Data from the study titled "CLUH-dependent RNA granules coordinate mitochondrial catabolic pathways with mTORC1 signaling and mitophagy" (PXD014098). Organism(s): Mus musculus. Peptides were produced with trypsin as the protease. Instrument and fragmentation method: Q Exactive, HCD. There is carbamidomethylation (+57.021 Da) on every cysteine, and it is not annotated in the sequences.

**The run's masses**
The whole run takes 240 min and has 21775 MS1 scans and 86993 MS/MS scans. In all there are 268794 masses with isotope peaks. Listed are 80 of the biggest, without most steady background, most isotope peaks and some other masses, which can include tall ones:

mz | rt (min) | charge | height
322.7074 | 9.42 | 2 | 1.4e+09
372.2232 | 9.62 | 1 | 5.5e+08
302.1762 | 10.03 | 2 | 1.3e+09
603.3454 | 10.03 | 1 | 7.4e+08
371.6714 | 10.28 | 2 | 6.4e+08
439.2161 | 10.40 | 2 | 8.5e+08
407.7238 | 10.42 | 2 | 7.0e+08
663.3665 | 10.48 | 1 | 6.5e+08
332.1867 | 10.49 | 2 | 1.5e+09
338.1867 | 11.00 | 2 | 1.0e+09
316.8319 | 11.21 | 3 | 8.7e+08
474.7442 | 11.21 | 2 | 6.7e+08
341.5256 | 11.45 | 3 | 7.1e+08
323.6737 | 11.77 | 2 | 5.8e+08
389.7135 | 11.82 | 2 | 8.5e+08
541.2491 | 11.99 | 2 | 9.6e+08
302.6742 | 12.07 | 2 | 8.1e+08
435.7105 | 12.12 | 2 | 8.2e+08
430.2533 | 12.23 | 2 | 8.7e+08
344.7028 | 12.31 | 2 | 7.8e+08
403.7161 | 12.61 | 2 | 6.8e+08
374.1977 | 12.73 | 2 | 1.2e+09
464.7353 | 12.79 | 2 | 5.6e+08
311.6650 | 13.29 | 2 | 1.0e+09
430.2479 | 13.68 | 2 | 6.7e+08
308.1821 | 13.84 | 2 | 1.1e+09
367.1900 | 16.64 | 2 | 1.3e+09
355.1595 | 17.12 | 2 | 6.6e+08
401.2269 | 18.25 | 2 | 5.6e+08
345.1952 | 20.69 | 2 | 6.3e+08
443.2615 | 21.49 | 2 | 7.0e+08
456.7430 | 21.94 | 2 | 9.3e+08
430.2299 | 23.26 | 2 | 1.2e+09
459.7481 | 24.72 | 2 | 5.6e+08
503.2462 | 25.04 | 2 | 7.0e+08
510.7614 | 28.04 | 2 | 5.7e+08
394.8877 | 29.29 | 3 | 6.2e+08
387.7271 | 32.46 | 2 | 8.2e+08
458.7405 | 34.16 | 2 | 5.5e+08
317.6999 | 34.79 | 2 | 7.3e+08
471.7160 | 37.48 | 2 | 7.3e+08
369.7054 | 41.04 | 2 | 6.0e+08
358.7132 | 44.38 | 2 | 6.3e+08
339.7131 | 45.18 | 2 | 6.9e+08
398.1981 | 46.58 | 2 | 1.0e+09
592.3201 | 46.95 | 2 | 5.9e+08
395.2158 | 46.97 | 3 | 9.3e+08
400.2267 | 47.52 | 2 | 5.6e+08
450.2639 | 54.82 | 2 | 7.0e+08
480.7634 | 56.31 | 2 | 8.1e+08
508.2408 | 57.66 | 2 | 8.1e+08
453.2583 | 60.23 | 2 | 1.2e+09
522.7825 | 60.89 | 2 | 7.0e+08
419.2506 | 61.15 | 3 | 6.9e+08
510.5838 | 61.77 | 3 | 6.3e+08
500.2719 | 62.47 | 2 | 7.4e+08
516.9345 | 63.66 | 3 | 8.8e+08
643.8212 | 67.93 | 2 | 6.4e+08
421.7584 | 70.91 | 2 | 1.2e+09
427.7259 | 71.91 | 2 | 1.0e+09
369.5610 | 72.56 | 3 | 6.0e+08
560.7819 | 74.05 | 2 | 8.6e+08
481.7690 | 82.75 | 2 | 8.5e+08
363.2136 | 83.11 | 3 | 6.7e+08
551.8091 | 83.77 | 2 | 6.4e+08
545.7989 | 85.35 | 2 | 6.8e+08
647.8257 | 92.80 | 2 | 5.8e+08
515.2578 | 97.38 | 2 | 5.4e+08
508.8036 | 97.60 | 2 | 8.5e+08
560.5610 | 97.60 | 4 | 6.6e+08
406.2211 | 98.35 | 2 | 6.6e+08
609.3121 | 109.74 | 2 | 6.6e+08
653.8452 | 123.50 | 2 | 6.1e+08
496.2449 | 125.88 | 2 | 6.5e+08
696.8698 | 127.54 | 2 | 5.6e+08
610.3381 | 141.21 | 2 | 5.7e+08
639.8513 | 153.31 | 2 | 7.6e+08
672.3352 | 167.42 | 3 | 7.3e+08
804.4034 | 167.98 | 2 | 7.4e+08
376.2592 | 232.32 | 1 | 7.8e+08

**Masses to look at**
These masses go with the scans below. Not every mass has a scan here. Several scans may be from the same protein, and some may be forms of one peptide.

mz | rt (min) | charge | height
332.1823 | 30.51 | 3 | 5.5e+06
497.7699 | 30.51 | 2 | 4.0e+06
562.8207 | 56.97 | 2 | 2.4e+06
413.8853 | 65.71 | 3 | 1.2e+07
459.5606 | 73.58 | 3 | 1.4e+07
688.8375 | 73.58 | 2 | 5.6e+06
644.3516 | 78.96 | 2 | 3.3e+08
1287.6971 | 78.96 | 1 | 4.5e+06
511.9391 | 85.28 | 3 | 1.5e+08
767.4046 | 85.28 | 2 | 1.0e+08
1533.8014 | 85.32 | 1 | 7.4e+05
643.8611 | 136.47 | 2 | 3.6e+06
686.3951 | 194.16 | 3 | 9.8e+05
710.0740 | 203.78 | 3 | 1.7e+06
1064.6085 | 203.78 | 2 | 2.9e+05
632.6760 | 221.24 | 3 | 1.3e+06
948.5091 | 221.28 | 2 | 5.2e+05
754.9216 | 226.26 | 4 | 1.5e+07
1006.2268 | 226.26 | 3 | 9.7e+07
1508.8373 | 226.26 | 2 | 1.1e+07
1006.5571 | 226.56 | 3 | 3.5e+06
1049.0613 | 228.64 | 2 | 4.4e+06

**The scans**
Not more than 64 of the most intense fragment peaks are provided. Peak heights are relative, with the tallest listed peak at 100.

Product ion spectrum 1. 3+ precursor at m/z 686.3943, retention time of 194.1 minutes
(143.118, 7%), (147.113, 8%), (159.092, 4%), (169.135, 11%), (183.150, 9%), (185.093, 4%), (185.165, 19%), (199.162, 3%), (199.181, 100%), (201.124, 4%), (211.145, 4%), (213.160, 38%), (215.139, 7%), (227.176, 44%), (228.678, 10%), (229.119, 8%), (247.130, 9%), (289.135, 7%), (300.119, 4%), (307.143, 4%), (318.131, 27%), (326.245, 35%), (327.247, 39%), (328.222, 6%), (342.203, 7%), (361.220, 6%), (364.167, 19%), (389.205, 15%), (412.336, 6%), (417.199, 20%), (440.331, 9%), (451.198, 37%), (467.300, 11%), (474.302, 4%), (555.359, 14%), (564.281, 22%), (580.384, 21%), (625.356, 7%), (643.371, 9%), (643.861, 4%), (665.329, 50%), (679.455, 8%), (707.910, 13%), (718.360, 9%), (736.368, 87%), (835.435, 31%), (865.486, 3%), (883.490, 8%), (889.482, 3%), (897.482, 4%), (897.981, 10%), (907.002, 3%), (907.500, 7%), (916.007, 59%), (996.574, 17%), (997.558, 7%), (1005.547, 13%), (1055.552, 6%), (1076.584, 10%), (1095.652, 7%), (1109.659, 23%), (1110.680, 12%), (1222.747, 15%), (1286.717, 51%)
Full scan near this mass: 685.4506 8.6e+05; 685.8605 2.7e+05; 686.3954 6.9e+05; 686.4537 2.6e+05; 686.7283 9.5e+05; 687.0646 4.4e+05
Peptide: LITTDVKPIAGLVATLSGCK, probability 99%
Assignments: y_1 147.11, PI-CO internal 183.15, LV-CO internal 185.17, a_2 199.18, LS internal 201.12, PI internal 211.15, LV internal 213.16, IT internal 215.14, b_2 227.18, y_2-H2O 289.14, TTD-H2O internal 300.12, y_2 307.14, TTD internal 318.13, b_3 328.22, y_3 364.17, TTDV internal 417.20, y_4 451.20, y_5 564.28, b_6-H2O 625.36, b_6 643.37, y_13++ 643.86, y_6 665.33, y_14++ 707.91, y_7-H2O 718.36, y_7 736.37, y_8 835.44, y_17++ 865.49, y_18-H2O++ 907.00, y_18-NH3++ 907.50, y_18++ 916.01, y_10 1005.55, y_11 1076.58, b_11 1109.66, b_12 1222.75, y_13 1286.72

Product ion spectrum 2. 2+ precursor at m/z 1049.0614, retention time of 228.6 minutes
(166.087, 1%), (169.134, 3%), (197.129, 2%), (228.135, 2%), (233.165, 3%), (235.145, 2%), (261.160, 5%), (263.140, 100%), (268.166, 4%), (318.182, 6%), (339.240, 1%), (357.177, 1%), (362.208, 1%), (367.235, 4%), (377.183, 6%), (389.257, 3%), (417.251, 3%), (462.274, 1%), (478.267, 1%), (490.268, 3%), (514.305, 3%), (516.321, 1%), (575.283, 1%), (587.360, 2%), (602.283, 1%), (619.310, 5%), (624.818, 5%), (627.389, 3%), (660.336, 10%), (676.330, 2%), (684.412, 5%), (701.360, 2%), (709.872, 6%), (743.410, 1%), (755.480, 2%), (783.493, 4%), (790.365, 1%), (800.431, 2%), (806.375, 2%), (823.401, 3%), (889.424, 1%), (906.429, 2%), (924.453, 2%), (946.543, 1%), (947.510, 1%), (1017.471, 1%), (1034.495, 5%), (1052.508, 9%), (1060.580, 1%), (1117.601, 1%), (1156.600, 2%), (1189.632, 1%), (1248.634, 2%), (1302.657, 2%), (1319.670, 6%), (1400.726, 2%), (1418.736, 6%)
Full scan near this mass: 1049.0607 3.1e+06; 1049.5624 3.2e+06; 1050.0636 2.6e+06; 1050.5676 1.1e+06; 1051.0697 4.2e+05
Peptide: YVNLEGFTQPVAVFLGVPF, probability 99%
Assignments: y_1 166.09, PV-CO internal 169.13, PV internal 197.13, NL internal 228.14, FL-CO internal 233.17, a_2 235.15, FL internal 261.16, b_2 263.14, PVA internal 268.17, AVF internal 318.18, NLE internal 357.18, y_3 362.21, PVAV internal 367.24, b_3 377.18, VAVF internal 417.25, a_4 462.27, b_4 490.27, PVAVF internal 514.31, b_5-NH3 602.28, b_5 619.31, PVAVFL internal 627.39, b_6 676.33, b_7-NH3 806.38, b_7 823.40, b_8 924.45, b_9-H2O 1034.50, b_9 1052.51, b_11 1248.63, b_12 1319.67, b_13-H2O 1400.73, b_13 1418.74

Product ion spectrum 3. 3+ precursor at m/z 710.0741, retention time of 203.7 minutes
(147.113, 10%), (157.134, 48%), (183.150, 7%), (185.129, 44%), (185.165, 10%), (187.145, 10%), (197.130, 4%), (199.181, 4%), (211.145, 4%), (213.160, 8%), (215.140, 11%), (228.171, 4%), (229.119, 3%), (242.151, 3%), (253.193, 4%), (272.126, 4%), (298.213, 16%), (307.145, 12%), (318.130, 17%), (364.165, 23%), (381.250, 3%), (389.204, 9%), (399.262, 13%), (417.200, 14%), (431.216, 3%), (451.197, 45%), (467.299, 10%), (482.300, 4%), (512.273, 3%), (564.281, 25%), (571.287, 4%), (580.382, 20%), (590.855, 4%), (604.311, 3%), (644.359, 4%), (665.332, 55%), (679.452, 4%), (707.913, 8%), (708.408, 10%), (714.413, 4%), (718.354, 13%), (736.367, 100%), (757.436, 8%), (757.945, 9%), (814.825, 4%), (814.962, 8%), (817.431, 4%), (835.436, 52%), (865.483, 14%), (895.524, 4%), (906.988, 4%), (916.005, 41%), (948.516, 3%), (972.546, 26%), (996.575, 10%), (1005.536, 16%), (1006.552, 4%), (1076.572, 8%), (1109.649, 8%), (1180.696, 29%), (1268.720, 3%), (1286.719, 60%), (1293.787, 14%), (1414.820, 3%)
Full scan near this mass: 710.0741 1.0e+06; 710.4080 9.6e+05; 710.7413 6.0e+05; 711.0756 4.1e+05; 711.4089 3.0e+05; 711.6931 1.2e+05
Against scan 1, the neutral mass is about 71.04 Da heavier. The peaks in common include scan 1's y_7, y_8, y_10, y_11, y_13, y_14++, y_17++ and y_18++. Shifted by that mass: that scan's b_2 to 298.21 (b_3 here), b_3 to 399.26 (b_4 here), b_6 to 714.41 (b_7 here), b_11 to 1180.70 (b_12 here), b_12 to 1293.79 (b_13 here).
Peptide: ALITTDVKPIAGLVATLSGCK, probability 99%
Assignments: y_1 147.11, a_2 157.13, PI-CO internal 183.15, b_2 185.13, LV-CO internal 185.17, IT-CO internal 187.15, IT-H2O internal 197.13, PI internal 211.15, LV internal 213.16, IT internal 215.14, VK internal 228.17, IAG internal 242.15, b_3 298.21, y_2 307.15, TTD internal 318.13, y_3 364.17, b_4-H2O 381.25, b_4 399.26, TTDV internal 417.20, ITTD internal 431.22, y_4 451.20, b_5-H2O 482.30, y_5 564.28, b_12++ 590.86, y_6 665.33, y_14++ 707.91, y_14++ M+1 708.41, b_7 714.41, y_7-H2O 718.35, y_7 736.37, y_15++ 757.44, y_15++ M+1 757.95, y_16++ 814.96, y_8-H2O 817.43, y_8 835.44, y_17++ 865.48, y_18++ 916.01, y_9 948.52, y_19++ 972.55, y_10 1005.54, y_11 1076.57, b_12 1180.70, y_13-H2O 1268.72, y_13 1286.72, b_13 1293.79, y_14 1414.82

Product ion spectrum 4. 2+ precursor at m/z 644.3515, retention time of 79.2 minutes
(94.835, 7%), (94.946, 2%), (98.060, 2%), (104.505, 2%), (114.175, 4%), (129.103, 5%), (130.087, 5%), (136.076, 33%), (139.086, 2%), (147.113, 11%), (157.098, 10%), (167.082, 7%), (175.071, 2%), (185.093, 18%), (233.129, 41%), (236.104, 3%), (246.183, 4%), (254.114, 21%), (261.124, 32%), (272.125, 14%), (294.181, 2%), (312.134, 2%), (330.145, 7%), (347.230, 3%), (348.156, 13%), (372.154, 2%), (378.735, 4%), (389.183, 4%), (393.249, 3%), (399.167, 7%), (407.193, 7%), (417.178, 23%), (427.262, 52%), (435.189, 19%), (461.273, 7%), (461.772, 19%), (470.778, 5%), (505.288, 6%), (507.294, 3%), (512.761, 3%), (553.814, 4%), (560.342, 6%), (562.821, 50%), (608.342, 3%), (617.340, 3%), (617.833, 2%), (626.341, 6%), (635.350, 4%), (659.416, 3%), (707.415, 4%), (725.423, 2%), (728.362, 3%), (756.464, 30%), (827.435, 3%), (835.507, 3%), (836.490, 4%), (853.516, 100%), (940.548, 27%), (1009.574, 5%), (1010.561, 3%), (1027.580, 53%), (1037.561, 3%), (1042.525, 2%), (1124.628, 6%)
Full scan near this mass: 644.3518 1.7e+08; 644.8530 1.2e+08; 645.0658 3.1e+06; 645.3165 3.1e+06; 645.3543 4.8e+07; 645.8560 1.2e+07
Peptide: YPSSPPVVNTVK, probability 99%
Assignments: y_1-H2O 129.10, y_1-NH3 130.09, immonium Y 136.08, y_1 147.11, PS-CO internal 157.10, PS-H2O internal 167.08, SS internal 175.07, PS internal 185.09, a_2 233.13, y_2 246.18, PSS-H2O internal 254.11, b_2 261.12, PSS internal 272.13, PPV internal 294.18, b_3-H2O 330.15, y_3 347.23, b_3 348.16, y_7++ 378.74, PPVV internal 393.25, a_4 407.19, b_4-H2O 417.18, y_8++ 427.26, b_4 435.19, y_4 461.27, y_9-H2O++ 461.77, y_9++ 470.78, y_10-H2O++ 505.29, PPVVN internal 507.29, y_11-H2O++ 553.81, y_5 560.34, y_11++ 562.82, PPVVNT internal 608.34, precursor-H2O++ 635.35, y_6 659.42, b_7 728.36, y_7 756.46, b_8 827.44, y_8-H2O 835.51, y_8-NH3 836.49, y_8 853.52, y_9 940.55, y_10-H2O 1009.57, y_10-NH3 1010.56, y_10 1027.58, b_10 1042.53, y_11 1124.63

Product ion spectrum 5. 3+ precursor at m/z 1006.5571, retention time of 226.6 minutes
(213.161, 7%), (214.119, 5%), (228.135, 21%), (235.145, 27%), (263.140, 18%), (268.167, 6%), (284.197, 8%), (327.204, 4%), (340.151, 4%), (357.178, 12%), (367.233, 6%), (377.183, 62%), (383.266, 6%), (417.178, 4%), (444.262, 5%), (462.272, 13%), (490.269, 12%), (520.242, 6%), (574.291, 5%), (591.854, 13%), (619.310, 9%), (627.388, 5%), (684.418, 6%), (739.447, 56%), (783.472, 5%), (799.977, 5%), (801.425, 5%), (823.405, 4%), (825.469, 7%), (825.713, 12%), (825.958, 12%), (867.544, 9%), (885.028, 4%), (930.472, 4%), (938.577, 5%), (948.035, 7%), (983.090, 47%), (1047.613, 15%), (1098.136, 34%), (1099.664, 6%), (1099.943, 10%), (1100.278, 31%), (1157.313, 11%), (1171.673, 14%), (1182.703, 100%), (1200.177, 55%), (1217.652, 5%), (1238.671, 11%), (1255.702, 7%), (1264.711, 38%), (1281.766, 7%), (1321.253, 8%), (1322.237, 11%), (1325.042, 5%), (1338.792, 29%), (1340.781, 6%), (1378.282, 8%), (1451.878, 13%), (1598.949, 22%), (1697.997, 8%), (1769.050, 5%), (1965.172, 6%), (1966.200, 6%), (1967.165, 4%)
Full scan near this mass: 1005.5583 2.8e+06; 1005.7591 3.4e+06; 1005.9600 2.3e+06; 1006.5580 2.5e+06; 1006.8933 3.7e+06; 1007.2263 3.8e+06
Against scan 2, the neutral mass is about 920.54 Da heavier. The peaks in common include scan 2's b_2, b_3, b_4, b_5 and b_7.
Peptide: YVNLEGFTQ[Deamidated]PVAVFLGVPFAKPPLGSLR, probability 99%
Assignments: VN internal 214.12, NL internal 228.14, a_2 235.15, b_2 263.14, PVA internal 268.17, VNL internal 327.20, NLE internal 357.18, PVAV internal 367.23, b_3 377.18, PFAK internal 444.26, a_4 462.27, b_4 490.27, y_11++ 591.85, b_5 619.31, PVAVFL internal 627.39, y_7 739.45, y_15++ 799.98, b_7 823.41, y_8 867.54, y_17++ 885.03, y_9 938.58, y_19++ 983.09, y_20++ 1047.61, y_21++ 1098.14, y_22++ 1171.67, y_11 1182.70, y_23++ 1200.18, y_24-H2O++ 1255.70, y_24++ 1264.71, y_12 1281.77, y_25++ 1321.25, y_13 1338.79, y_14 1451.88, y_15 1598.95, y_17 1769.05, y_19 1965.17

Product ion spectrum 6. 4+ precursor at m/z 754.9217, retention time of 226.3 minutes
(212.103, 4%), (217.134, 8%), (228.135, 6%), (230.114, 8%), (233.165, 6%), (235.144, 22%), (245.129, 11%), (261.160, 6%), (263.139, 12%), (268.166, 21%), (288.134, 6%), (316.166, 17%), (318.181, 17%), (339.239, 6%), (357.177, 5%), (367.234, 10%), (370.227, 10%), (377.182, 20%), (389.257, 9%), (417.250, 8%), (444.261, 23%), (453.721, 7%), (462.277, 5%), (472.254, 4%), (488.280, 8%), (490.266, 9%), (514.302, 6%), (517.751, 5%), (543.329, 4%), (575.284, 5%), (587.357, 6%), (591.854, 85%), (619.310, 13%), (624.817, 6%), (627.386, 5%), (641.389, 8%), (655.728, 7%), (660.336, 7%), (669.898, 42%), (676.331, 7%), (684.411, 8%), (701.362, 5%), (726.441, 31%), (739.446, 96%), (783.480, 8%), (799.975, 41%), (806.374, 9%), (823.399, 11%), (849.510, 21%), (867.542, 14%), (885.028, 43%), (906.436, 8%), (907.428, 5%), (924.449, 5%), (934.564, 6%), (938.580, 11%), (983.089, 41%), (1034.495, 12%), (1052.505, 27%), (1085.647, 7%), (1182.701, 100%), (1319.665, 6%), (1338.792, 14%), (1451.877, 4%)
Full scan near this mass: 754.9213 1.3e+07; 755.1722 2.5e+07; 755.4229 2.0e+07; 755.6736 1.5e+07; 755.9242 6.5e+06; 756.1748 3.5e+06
Compared with scan 5, the neutral mass is about 0.99 Da lighter. Shared peaks include that scan's y_9, y_11, y_11++, y_13, y_14, y_15++, y_17++ and y_19++.
Peptide: YVNLEGFTQPVAVFLGVPFAKPPLGSLR, probability 99%
Assignments: TQ-H2O internal 212.10, NL internal 228.14, TQ internal 230.11, FL-CO internal 233.17, a_2 235.14, b_2-H2O 245.13, FL internal 261.16, b_2 263.14, PVA internal 268.17, PFA internal 316.17, AVF internal 318.18, NLE internal 357.18, PVAV internal 367.23, y_7++ 370.23, b_3 377.18, VAVF internal 417.25, PFAK internal 444.26, b_4-H2O 472.25, b_4 490.27, PVAVF internal 514.30, y_10++ 543.33, y_11++ 591.85, b_5 619.31, PVAVFL internal 627.39, y_12++ 641.39, y_19+++ 655.73, y_13++ 669.90, b_6 676.33, y_14++ 726.44, y_7 739.45, y_15++ 799.98, b_7-NH3 806.37, b_7 823.40, y_16++ 849.51, y_8 867.54, y_17++ 885.03, b_8-H2O 906.44, b_8-NH3 907.43, b_8 924.45, y_18++ 934.56, y_9 938.58, y_19++ 983.09, b_9-H2O 1034.50, b_9 1052.51, y_10 1085.65, y_11 1182.70, b_12 1319.67, y_13 1338.79, y_14 1451.88

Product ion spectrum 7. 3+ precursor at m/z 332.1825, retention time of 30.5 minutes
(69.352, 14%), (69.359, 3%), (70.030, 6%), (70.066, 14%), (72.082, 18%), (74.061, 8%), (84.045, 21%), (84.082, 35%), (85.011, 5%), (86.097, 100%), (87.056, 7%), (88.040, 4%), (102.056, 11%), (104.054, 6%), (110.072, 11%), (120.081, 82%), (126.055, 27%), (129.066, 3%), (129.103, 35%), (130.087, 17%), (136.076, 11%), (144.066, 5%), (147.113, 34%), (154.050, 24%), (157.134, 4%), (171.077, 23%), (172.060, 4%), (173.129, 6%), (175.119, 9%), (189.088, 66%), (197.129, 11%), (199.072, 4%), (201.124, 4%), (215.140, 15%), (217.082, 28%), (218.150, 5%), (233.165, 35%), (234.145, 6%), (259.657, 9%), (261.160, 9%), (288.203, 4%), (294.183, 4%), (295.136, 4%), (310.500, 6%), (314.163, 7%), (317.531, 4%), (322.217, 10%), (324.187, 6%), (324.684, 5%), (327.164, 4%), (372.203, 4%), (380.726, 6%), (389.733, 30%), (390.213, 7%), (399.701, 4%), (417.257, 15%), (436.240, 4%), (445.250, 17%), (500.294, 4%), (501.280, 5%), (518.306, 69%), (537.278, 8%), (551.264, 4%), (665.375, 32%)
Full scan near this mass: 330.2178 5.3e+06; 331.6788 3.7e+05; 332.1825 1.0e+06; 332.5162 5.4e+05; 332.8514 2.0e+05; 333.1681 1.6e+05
Peptide: SELFTNRK, probability 99%
Assignments: y_1++ 74.06, immonium E-H2O 84.05, immonium K-NH3 84.08, immonium L/I 86.10, immonium N 87.06, immonium E 102.06, immonium F 120.08, y_1-H2O 129.10, y_1-NH3 130.09, y_1 147.11, a_2 189.09, b_2-H2O 199.07, b_2 217.08, LF-CO internal 233.17, y_4++ 259.66, LF internal 261.16, y_5-H2O++ 324.19, TNR internal 372.20, y_6-H2O++ 380.73, y_6++ 389.73, y_3 417.26, y_7-H2O++ 445.25, y_4-H2O 500.29, y_4-NH3 501.28, y_4 518.31, y_5 665.38

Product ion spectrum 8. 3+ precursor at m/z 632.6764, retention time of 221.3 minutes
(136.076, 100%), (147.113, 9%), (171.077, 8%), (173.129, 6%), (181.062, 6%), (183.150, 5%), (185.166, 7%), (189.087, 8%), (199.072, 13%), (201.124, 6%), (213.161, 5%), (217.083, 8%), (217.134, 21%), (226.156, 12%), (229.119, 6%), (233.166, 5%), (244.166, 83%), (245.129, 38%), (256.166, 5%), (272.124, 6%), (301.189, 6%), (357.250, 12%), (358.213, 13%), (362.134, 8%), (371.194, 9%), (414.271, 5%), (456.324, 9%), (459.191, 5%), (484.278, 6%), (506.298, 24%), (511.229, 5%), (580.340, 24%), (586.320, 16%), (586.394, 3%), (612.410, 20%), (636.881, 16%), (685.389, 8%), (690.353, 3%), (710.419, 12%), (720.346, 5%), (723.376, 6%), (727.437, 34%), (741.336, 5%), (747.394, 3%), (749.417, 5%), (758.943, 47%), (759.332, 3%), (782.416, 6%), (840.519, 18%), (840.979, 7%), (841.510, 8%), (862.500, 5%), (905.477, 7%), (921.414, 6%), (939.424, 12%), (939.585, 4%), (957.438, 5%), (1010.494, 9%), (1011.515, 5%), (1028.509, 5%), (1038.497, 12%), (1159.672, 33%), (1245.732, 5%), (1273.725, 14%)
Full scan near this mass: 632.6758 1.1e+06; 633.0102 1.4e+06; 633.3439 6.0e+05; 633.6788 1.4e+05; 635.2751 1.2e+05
Peptide: no peptide assigned

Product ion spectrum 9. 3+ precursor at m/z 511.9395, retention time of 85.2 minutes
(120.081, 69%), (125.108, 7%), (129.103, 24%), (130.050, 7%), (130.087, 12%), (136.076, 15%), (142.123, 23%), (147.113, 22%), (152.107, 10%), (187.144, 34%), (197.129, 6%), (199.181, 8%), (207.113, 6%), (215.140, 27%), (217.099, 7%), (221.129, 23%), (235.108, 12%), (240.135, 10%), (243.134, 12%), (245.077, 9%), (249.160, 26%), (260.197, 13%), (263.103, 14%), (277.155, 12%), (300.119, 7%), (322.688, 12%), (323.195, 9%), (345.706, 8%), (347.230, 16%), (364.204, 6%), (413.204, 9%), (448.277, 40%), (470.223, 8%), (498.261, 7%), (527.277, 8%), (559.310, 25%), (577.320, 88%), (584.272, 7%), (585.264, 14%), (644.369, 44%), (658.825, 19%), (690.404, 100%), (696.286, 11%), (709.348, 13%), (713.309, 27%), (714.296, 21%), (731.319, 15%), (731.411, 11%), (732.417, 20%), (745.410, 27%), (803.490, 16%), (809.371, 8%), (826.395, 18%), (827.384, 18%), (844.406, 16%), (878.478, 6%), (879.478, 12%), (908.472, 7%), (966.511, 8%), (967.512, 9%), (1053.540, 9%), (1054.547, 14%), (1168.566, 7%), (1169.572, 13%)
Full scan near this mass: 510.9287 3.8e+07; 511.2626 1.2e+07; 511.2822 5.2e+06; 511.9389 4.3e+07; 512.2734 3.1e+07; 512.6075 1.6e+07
Peptide: QKTEDELLETSLK, probability 99%
Assignments: y_1-H2O 129.10, y_1-NH3 130.09, y_1 147.11, EL-CO internal 215.14, b_2-NH3 240.14, EL internal 243.13, ED internal 245.08, y_2 260.20, y_6++ 345.71, y_3 347.23, y_4 448.28, b_4-NH3 470.22, y_5-H2O 559.31, y_5 577.32, b_5-H2O 584.27, y_6 690.40, b_6-H2O 713.31, b_6-NH3 714.30, b_6 731.32, y_7 803.49, b_7-H2O 826.40, b_7-NH3 827.38, b_7 844.41, b_10-H2O 1169.57

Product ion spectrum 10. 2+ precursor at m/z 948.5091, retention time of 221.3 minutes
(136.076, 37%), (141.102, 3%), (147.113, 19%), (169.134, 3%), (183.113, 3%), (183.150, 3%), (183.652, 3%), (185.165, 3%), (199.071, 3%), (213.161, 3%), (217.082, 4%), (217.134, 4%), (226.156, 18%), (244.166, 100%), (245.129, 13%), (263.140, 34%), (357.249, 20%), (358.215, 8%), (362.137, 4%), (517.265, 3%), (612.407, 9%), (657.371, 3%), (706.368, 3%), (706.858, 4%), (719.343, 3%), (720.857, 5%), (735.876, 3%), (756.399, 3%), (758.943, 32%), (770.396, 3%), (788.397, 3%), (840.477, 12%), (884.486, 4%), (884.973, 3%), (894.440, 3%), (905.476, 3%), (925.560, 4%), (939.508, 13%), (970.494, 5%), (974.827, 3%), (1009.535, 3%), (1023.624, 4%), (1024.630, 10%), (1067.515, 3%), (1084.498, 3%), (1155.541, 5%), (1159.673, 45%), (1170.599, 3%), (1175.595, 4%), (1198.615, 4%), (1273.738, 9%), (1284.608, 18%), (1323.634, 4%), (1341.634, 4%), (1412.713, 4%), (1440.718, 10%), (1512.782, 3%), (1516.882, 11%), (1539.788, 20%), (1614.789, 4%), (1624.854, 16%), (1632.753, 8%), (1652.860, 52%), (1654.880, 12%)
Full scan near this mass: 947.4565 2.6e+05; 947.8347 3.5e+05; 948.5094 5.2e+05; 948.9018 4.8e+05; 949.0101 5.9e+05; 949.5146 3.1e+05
Peptide: ESYPFLPTVIDGVVLPK, carrying a sodium ion in place of a proton (+21.982 Da) at an undetermined site, probability 90%
Assignments: immonium Y 136.08, y_1 147.11, VI-CO internal 185.17, b_2-H2O 199.07, VI internal 213.16, b_2 217.08, PF-CO internal 217.13, y_2-H2O 226.16, y_2 244.17, PF internal 245.13, y_3 357.25, PFL internal 358.22, b_3-H2O 362.14, y_6 612.41, b_6-H2O 719.34, y_14++ 758.94, y_15++ 840.48, precursor-H2O++ 939.51, y_11 1159.67, b_11 1284.61, b_12-H2O 1323.63, b_12 1341.63, a_13 1412.71, b_13 1440.72, y_14 1516.88, b_14 1539.79, a_15 1624.85, b_15 1652.86

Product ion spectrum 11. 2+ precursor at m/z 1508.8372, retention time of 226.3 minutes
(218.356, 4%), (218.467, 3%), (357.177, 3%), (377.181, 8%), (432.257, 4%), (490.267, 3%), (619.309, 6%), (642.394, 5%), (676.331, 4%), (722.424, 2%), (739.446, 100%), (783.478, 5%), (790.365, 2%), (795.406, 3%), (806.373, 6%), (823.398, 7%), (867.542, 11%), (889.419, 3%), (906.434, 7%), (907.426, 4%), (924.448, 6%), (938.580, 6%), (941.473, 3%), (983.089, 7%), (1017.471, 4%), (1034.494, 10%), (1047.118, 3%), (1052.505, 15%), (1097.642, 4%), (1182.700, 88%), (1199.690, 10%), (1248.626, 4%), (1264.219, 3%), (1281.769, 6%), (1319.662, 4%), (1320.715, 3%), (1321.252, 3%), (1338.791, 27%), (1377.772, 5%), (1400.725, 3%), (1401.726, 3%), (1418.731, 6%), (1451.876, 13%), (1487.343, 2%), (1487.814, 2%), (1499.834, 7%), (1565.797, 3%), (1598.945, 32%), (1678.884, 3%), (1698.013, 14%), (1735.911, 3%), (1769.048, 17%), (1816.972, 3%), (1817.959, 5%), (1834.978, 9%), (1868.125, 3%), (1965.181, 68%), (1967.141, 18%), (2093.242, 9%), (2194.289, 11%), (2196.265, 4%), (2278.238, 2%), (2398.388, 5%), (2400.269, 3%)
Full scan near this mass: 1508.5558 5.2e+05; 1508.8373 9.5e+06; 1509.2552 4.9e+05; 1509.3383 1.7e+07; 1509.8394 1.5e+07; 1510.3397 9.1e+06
The same neutral mass as scan 6, at another charge and at about the same time. Recurring here: scan 6's b_12, y_7, y_8, y_9, y_11, y_13, y_14 and y_19++.
Peptide: YVNLEGFTQPVAVFLGVPFAKPPLGSLR, probability 99%
Assignments: NLE internal 357.18, b_3 377.18, y_4 432.26, b_4 490.27, b_5 619.31, y_6 642.39, b_6 676.33, y_7-NH3 722.42, y_7 739.45, a_7 795.41, b_7-NH3 806.37, b_7 823.40, y_8 867.54, b_8-H2O 906.43, b_8-NH3 907.43, b_8 924.45, y_9 938.58, y_19++ 983.09, b_9-H2O 1034.49, y_20++ 1047.12, b_9 1052.51, y_21++ 1097.64, y_11 1182.70, y_23++ 1199.69, b_11 1248.63, y_24++ 1264.22, y_12 1281.77, b_12 1319.66, y_13 1338.79, y_26++ 1377.77, b_13-H2O 1400.73, b_13-H2O M+1 1401.73, b_13 1418.73, y_14 1451.88, precursor-H2O++ 1499.83, b_14 1565.80, y_15 1598.95, b_15 1678.88, y_16 1698.01, b_16 1735.91, y_17 1769.05, b_17-H2O 1816.97, b_17-NH3 1817.96, b_17 1834.98, y_18 1868.13, y_19 1965.18, y_20 2093.24, y_21 2194.29, b_21 2278.24

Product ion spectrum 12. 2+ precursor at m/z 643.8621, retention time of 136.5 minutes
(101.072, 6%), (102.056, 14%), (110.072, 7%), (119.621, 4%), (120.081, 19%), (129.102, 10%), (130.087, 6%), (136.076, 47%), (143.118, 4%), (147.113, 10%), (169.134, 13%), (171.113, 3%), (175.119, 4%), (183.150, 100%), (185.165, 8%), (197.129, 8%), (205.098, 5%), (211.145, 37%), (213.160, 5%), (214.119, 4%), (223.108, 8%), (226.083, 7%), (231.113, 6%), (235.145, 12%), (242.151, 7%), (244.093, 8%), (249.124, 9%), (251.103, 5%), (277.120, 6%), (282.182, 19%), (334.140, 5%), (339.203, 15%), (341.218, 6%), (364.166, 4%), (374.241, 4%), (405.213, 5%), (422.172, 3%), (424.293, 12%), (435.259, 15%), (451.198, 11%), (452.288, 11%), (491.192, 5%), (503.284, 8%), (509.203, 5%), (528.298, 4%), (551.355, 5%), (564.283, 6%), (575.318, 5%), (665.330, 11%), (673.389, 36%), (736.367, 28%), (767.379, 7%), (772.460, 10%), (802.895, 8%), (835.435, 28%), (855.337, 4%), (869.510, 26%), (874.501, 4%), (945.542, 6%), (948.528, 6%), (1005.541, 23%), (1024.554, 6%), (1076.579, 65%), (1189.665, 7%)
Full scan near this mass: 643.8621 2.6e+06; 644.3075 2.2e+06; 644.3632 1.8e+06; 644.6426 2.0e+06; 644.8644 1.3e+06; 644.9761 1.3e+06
Compared with scan 1, this peptide measures about 770.45 Da lighter. Recurring here: that scan's y_3, y_4, y_5, y_6, y_7, y_8, y_10 and y_11. Moved by the same mass: scan 1's b_11 to 339.20 (b_4 here), b_12 to 452.29 (b_5 here).
Peptide: PIAGLVATLSGCK, probability 99%
Assignments: y_1-H2O 129.10, y_1-NH3 130.09, GL-CO internal 143.12, y_1 147.11, GL internal 171.11, a_2 183.15, LV-CO internal 185.17, b_2 211.15, LV internal 213.16, IAG internal 242.15, b_3 282.18, b_4 339.20, AGLV internal 341.22, y_3 364.17, a_5 424.29, y_4 451.20, b_5 452.29, b_6 551.36, y_5 564.28, y_6 665.33, y_7 736.37, y_8 835.44, y_9 948.53, y_10 1005.54, y_11 1076.58, y_12 1189.67

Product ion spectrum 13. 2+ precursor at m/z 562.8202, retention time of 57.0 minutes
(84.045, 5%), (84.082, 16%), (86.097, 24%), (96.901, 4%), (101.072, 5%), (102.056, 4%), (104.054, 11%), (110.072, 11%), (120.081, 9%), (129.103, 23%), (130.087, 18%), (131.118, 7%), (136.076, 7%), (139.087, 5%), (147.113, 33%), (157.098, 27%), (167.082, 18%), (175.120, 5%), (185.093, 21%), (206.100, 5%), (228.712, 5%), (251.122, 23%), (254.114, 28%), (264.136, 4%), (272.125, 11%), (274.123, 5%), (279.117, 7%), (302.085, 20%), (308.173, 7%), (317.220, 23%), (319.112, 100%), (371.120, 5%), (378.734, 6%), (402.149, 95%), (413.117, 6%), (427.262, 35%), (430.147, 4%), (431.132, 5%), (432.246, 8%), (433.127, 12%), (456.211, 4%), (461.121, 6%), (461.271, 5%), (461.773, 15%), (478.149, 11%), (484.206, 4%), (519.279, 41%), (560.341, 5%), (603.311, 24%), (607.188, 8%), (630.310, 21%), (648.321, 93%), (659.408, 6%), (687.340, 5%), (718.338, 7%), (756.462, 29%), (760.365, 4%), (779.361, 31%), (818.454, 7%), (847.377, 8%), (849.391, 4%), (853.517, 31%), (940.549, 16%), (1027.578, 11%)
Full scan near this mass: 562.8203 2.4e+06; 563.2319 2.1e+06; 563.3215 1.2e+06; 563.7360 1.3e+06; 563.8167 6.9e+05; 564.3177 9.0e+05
Relative to scan 4, this peptide measures about 163.06 Da lighter. Shared peaks include that scan's y_5, y_6, y_7, y_7++, y_8, y_8++, y_9 and y_10. Shifted by that mass: that scan's b_3 to 185.09 (b_2 here), b_4 to 272.13 (b_3 here).
Peptide: PSSPPVVNTVK, probability 99%
Assignments: immonium K-NH3 84.08, y_1-H2O 129.10, y_1-NH3 130.09, y_1 147.11, a_2 157.10, b_2-H2O 167.08, b_2 185.09, b_3-H2O 254.11, b_3 272.13, y_7++ 378.73, y_8++ 427.26, y_4 461.27, y_9-H2O++ 461.77, y_5 560.34, y_6 659.41, y_7 756.46, y_8 853.52, y_9 940.55, y_10 1027.58

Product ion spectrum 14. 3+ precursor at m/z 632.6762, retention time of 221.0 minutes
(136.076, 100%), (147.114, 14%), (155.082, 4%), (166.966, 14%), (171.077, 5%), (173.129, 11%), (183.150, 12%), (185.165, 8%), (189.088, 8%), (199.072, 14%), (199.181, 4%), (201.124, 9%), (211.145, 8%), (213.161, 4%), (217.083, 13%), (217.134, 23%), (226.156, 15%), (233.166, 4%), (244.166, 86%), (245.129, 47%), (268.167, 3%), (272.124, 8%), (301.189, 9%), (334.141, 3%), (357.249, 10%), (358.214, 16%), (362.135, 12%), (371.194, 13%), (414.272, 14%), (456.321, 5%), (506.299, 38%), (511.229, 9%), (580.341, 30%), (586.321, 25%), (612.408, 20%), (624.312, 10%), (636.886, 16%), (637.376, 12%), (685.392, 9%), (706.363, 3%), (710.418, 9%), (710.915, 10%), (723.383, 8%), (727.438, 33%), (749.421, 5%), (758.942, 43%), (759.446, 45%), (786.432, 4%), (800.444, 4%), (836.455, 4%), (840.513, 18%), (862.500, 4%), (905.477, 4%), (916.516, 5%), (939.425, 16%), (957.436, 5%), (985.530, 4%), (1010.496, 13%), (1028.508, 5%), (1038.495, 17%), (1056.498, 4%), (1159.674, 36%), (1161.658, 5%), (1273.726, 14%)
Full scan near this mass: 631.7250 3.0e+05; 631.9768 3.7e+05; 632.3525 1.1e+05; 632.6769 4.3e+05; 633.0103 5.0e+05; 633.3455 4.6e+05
The same neutral mass and time as scan 10, whose b_2, y_2, y_3, y_6, y_11 and y_14++ recur. So it is probably the same peptide, though this scan can't settle it alone.
Peptide: unknown

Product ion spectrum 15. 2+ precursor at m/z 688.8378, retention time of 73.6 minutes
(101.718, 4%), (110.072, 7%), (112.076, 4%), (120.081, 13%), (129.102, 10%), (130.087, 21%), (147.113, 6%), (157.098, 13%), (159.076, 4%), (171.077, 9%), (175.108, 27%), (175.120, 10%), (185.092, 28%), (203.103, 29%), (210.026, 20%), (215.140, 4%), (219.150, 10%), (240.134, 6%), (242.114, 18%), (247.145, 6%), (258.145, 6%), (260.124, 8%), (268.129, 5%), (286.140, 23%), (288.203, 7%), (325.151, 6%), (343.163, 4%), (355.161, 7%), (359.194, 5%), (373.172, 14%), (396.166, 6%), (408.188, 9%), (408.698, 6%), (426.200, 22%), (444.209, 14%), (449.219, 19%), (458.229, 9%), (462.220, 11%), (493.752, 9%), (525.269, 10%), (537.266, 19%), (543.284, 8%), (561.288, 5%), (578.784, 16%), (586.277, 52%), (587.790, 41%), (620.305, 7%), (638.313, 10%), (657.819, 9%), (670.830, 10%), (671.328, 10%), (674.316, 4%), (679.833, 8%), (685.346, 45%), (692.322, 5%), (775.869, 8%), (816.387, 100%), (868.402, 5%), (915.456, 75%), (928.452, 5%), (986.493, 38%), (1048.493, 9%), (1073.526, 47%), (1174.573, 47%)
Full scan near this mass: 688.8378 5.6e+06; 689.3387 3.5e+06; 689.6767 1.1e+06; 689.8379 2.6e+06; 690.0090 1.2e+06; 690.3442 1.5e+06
Peptide: no reliable match

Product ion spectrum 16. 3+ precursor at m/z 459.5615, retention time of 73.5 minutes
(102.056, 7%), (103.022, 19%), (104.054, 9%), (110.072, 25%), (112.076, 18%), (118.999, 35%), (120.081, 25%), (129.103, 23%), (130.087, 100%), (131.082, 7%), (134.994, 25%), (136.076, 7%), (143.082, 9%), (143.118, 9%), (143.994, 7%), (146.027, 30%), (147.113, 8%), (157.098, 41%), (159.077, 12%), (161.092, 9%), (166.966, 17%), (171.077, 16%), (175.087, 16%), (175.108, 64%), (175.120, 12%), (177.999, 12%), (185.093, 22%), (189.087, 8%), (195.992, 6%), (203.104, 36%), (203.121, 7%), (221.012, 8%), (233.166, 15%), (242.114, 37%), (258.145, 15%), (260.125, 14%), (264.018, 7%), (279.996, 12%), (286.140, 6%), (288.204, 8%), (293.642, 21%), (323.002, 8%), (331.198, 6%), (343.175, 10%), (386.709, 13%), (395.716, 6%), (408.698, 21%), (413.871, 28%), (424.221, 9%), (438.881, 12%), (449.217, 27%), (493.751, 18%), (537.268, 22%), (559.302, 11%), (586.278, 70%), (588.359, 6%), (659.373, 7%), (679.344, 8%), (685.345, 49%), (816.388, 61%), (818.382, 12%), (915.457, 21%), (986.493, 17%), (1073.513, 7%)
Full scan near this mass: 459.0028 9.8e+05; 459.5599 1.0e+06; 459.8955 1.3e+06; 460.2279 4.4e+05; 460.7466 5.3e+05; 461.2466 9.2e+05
Peptide: no confident match

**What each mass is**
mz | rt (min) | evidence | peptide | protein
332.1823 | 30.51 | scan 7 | SELFTNRK | Ces1d
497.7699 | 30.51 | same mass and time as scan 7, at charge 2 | SELFTNRK | Ces1d
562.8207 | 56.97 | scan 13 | PSSPPVVNTVK | Ces1d
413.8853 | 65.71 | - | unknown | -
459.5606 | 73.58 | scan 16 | unknown | -
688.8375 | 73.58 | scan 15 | unknown | -
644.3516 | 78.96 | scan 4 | YPSSPPVVNTVK | Ces1d
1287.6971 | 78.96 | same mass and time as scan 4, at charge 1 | YPSSPPVVNTVK | Ces1d
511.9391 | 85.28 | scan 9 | QKTEDELLETSLK | Ces1d
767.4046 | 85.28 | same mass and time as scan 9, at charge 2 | QKTEDELLETSLK | Ces1d
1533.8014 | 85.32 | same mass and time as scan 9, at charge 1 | QKTEDELLETSLK | Ces1d
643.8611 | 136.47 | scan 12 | PIAGLVATLSGCK | Ces1d
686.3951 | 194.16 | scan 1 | LITTDVKPIAGLVATLSGCK | Ces1d
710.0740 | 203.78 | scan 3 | ALITTDVKPIAGLVATLSGCK | Ces1d
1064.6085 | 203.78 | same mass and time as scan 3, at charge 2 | ALITTDVKPIAGLVATLSGCK | Ces1d
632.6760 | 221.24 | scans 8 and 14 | unknown | -
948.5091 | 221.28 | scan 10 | ESYPFLPTVIDGVVLPK + a sodium ion in place of a proton (+21.982 Da) (site open) | Ces1d
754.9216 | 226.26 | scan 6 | YVNLEGFTQPVAVFLGVPFAKPPLGSLR | Ces1d
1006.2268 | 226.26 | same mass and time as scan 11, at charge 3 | YVNLEGFTQPVAVFLGVPFAKPPLGSLR | Ces1d
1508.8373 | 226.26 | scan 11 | YVNLEGFTQPVAVFLGVPFAKPPLGSLR | Ces1d
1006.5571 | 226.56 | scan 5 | YVNLEGFTQ[Deamidated]PVAVFLGVPFAKPPLGSLR | Ces1d
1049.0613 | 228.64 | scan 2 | YVNLEGFTQPVAVFLGVPF | Ces1d

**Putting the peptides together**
- Scans 1, 2, 3, 4, 5, 6, 7, 9, 10, 11, 12 and 13: 10 peptides of Carboxylesterase 1D (Ces1d, Q8VCT4). These scans cover residues 19-30, 37-64, 98-105, 254-274, 287-299 and 313-329 of its 565 residues.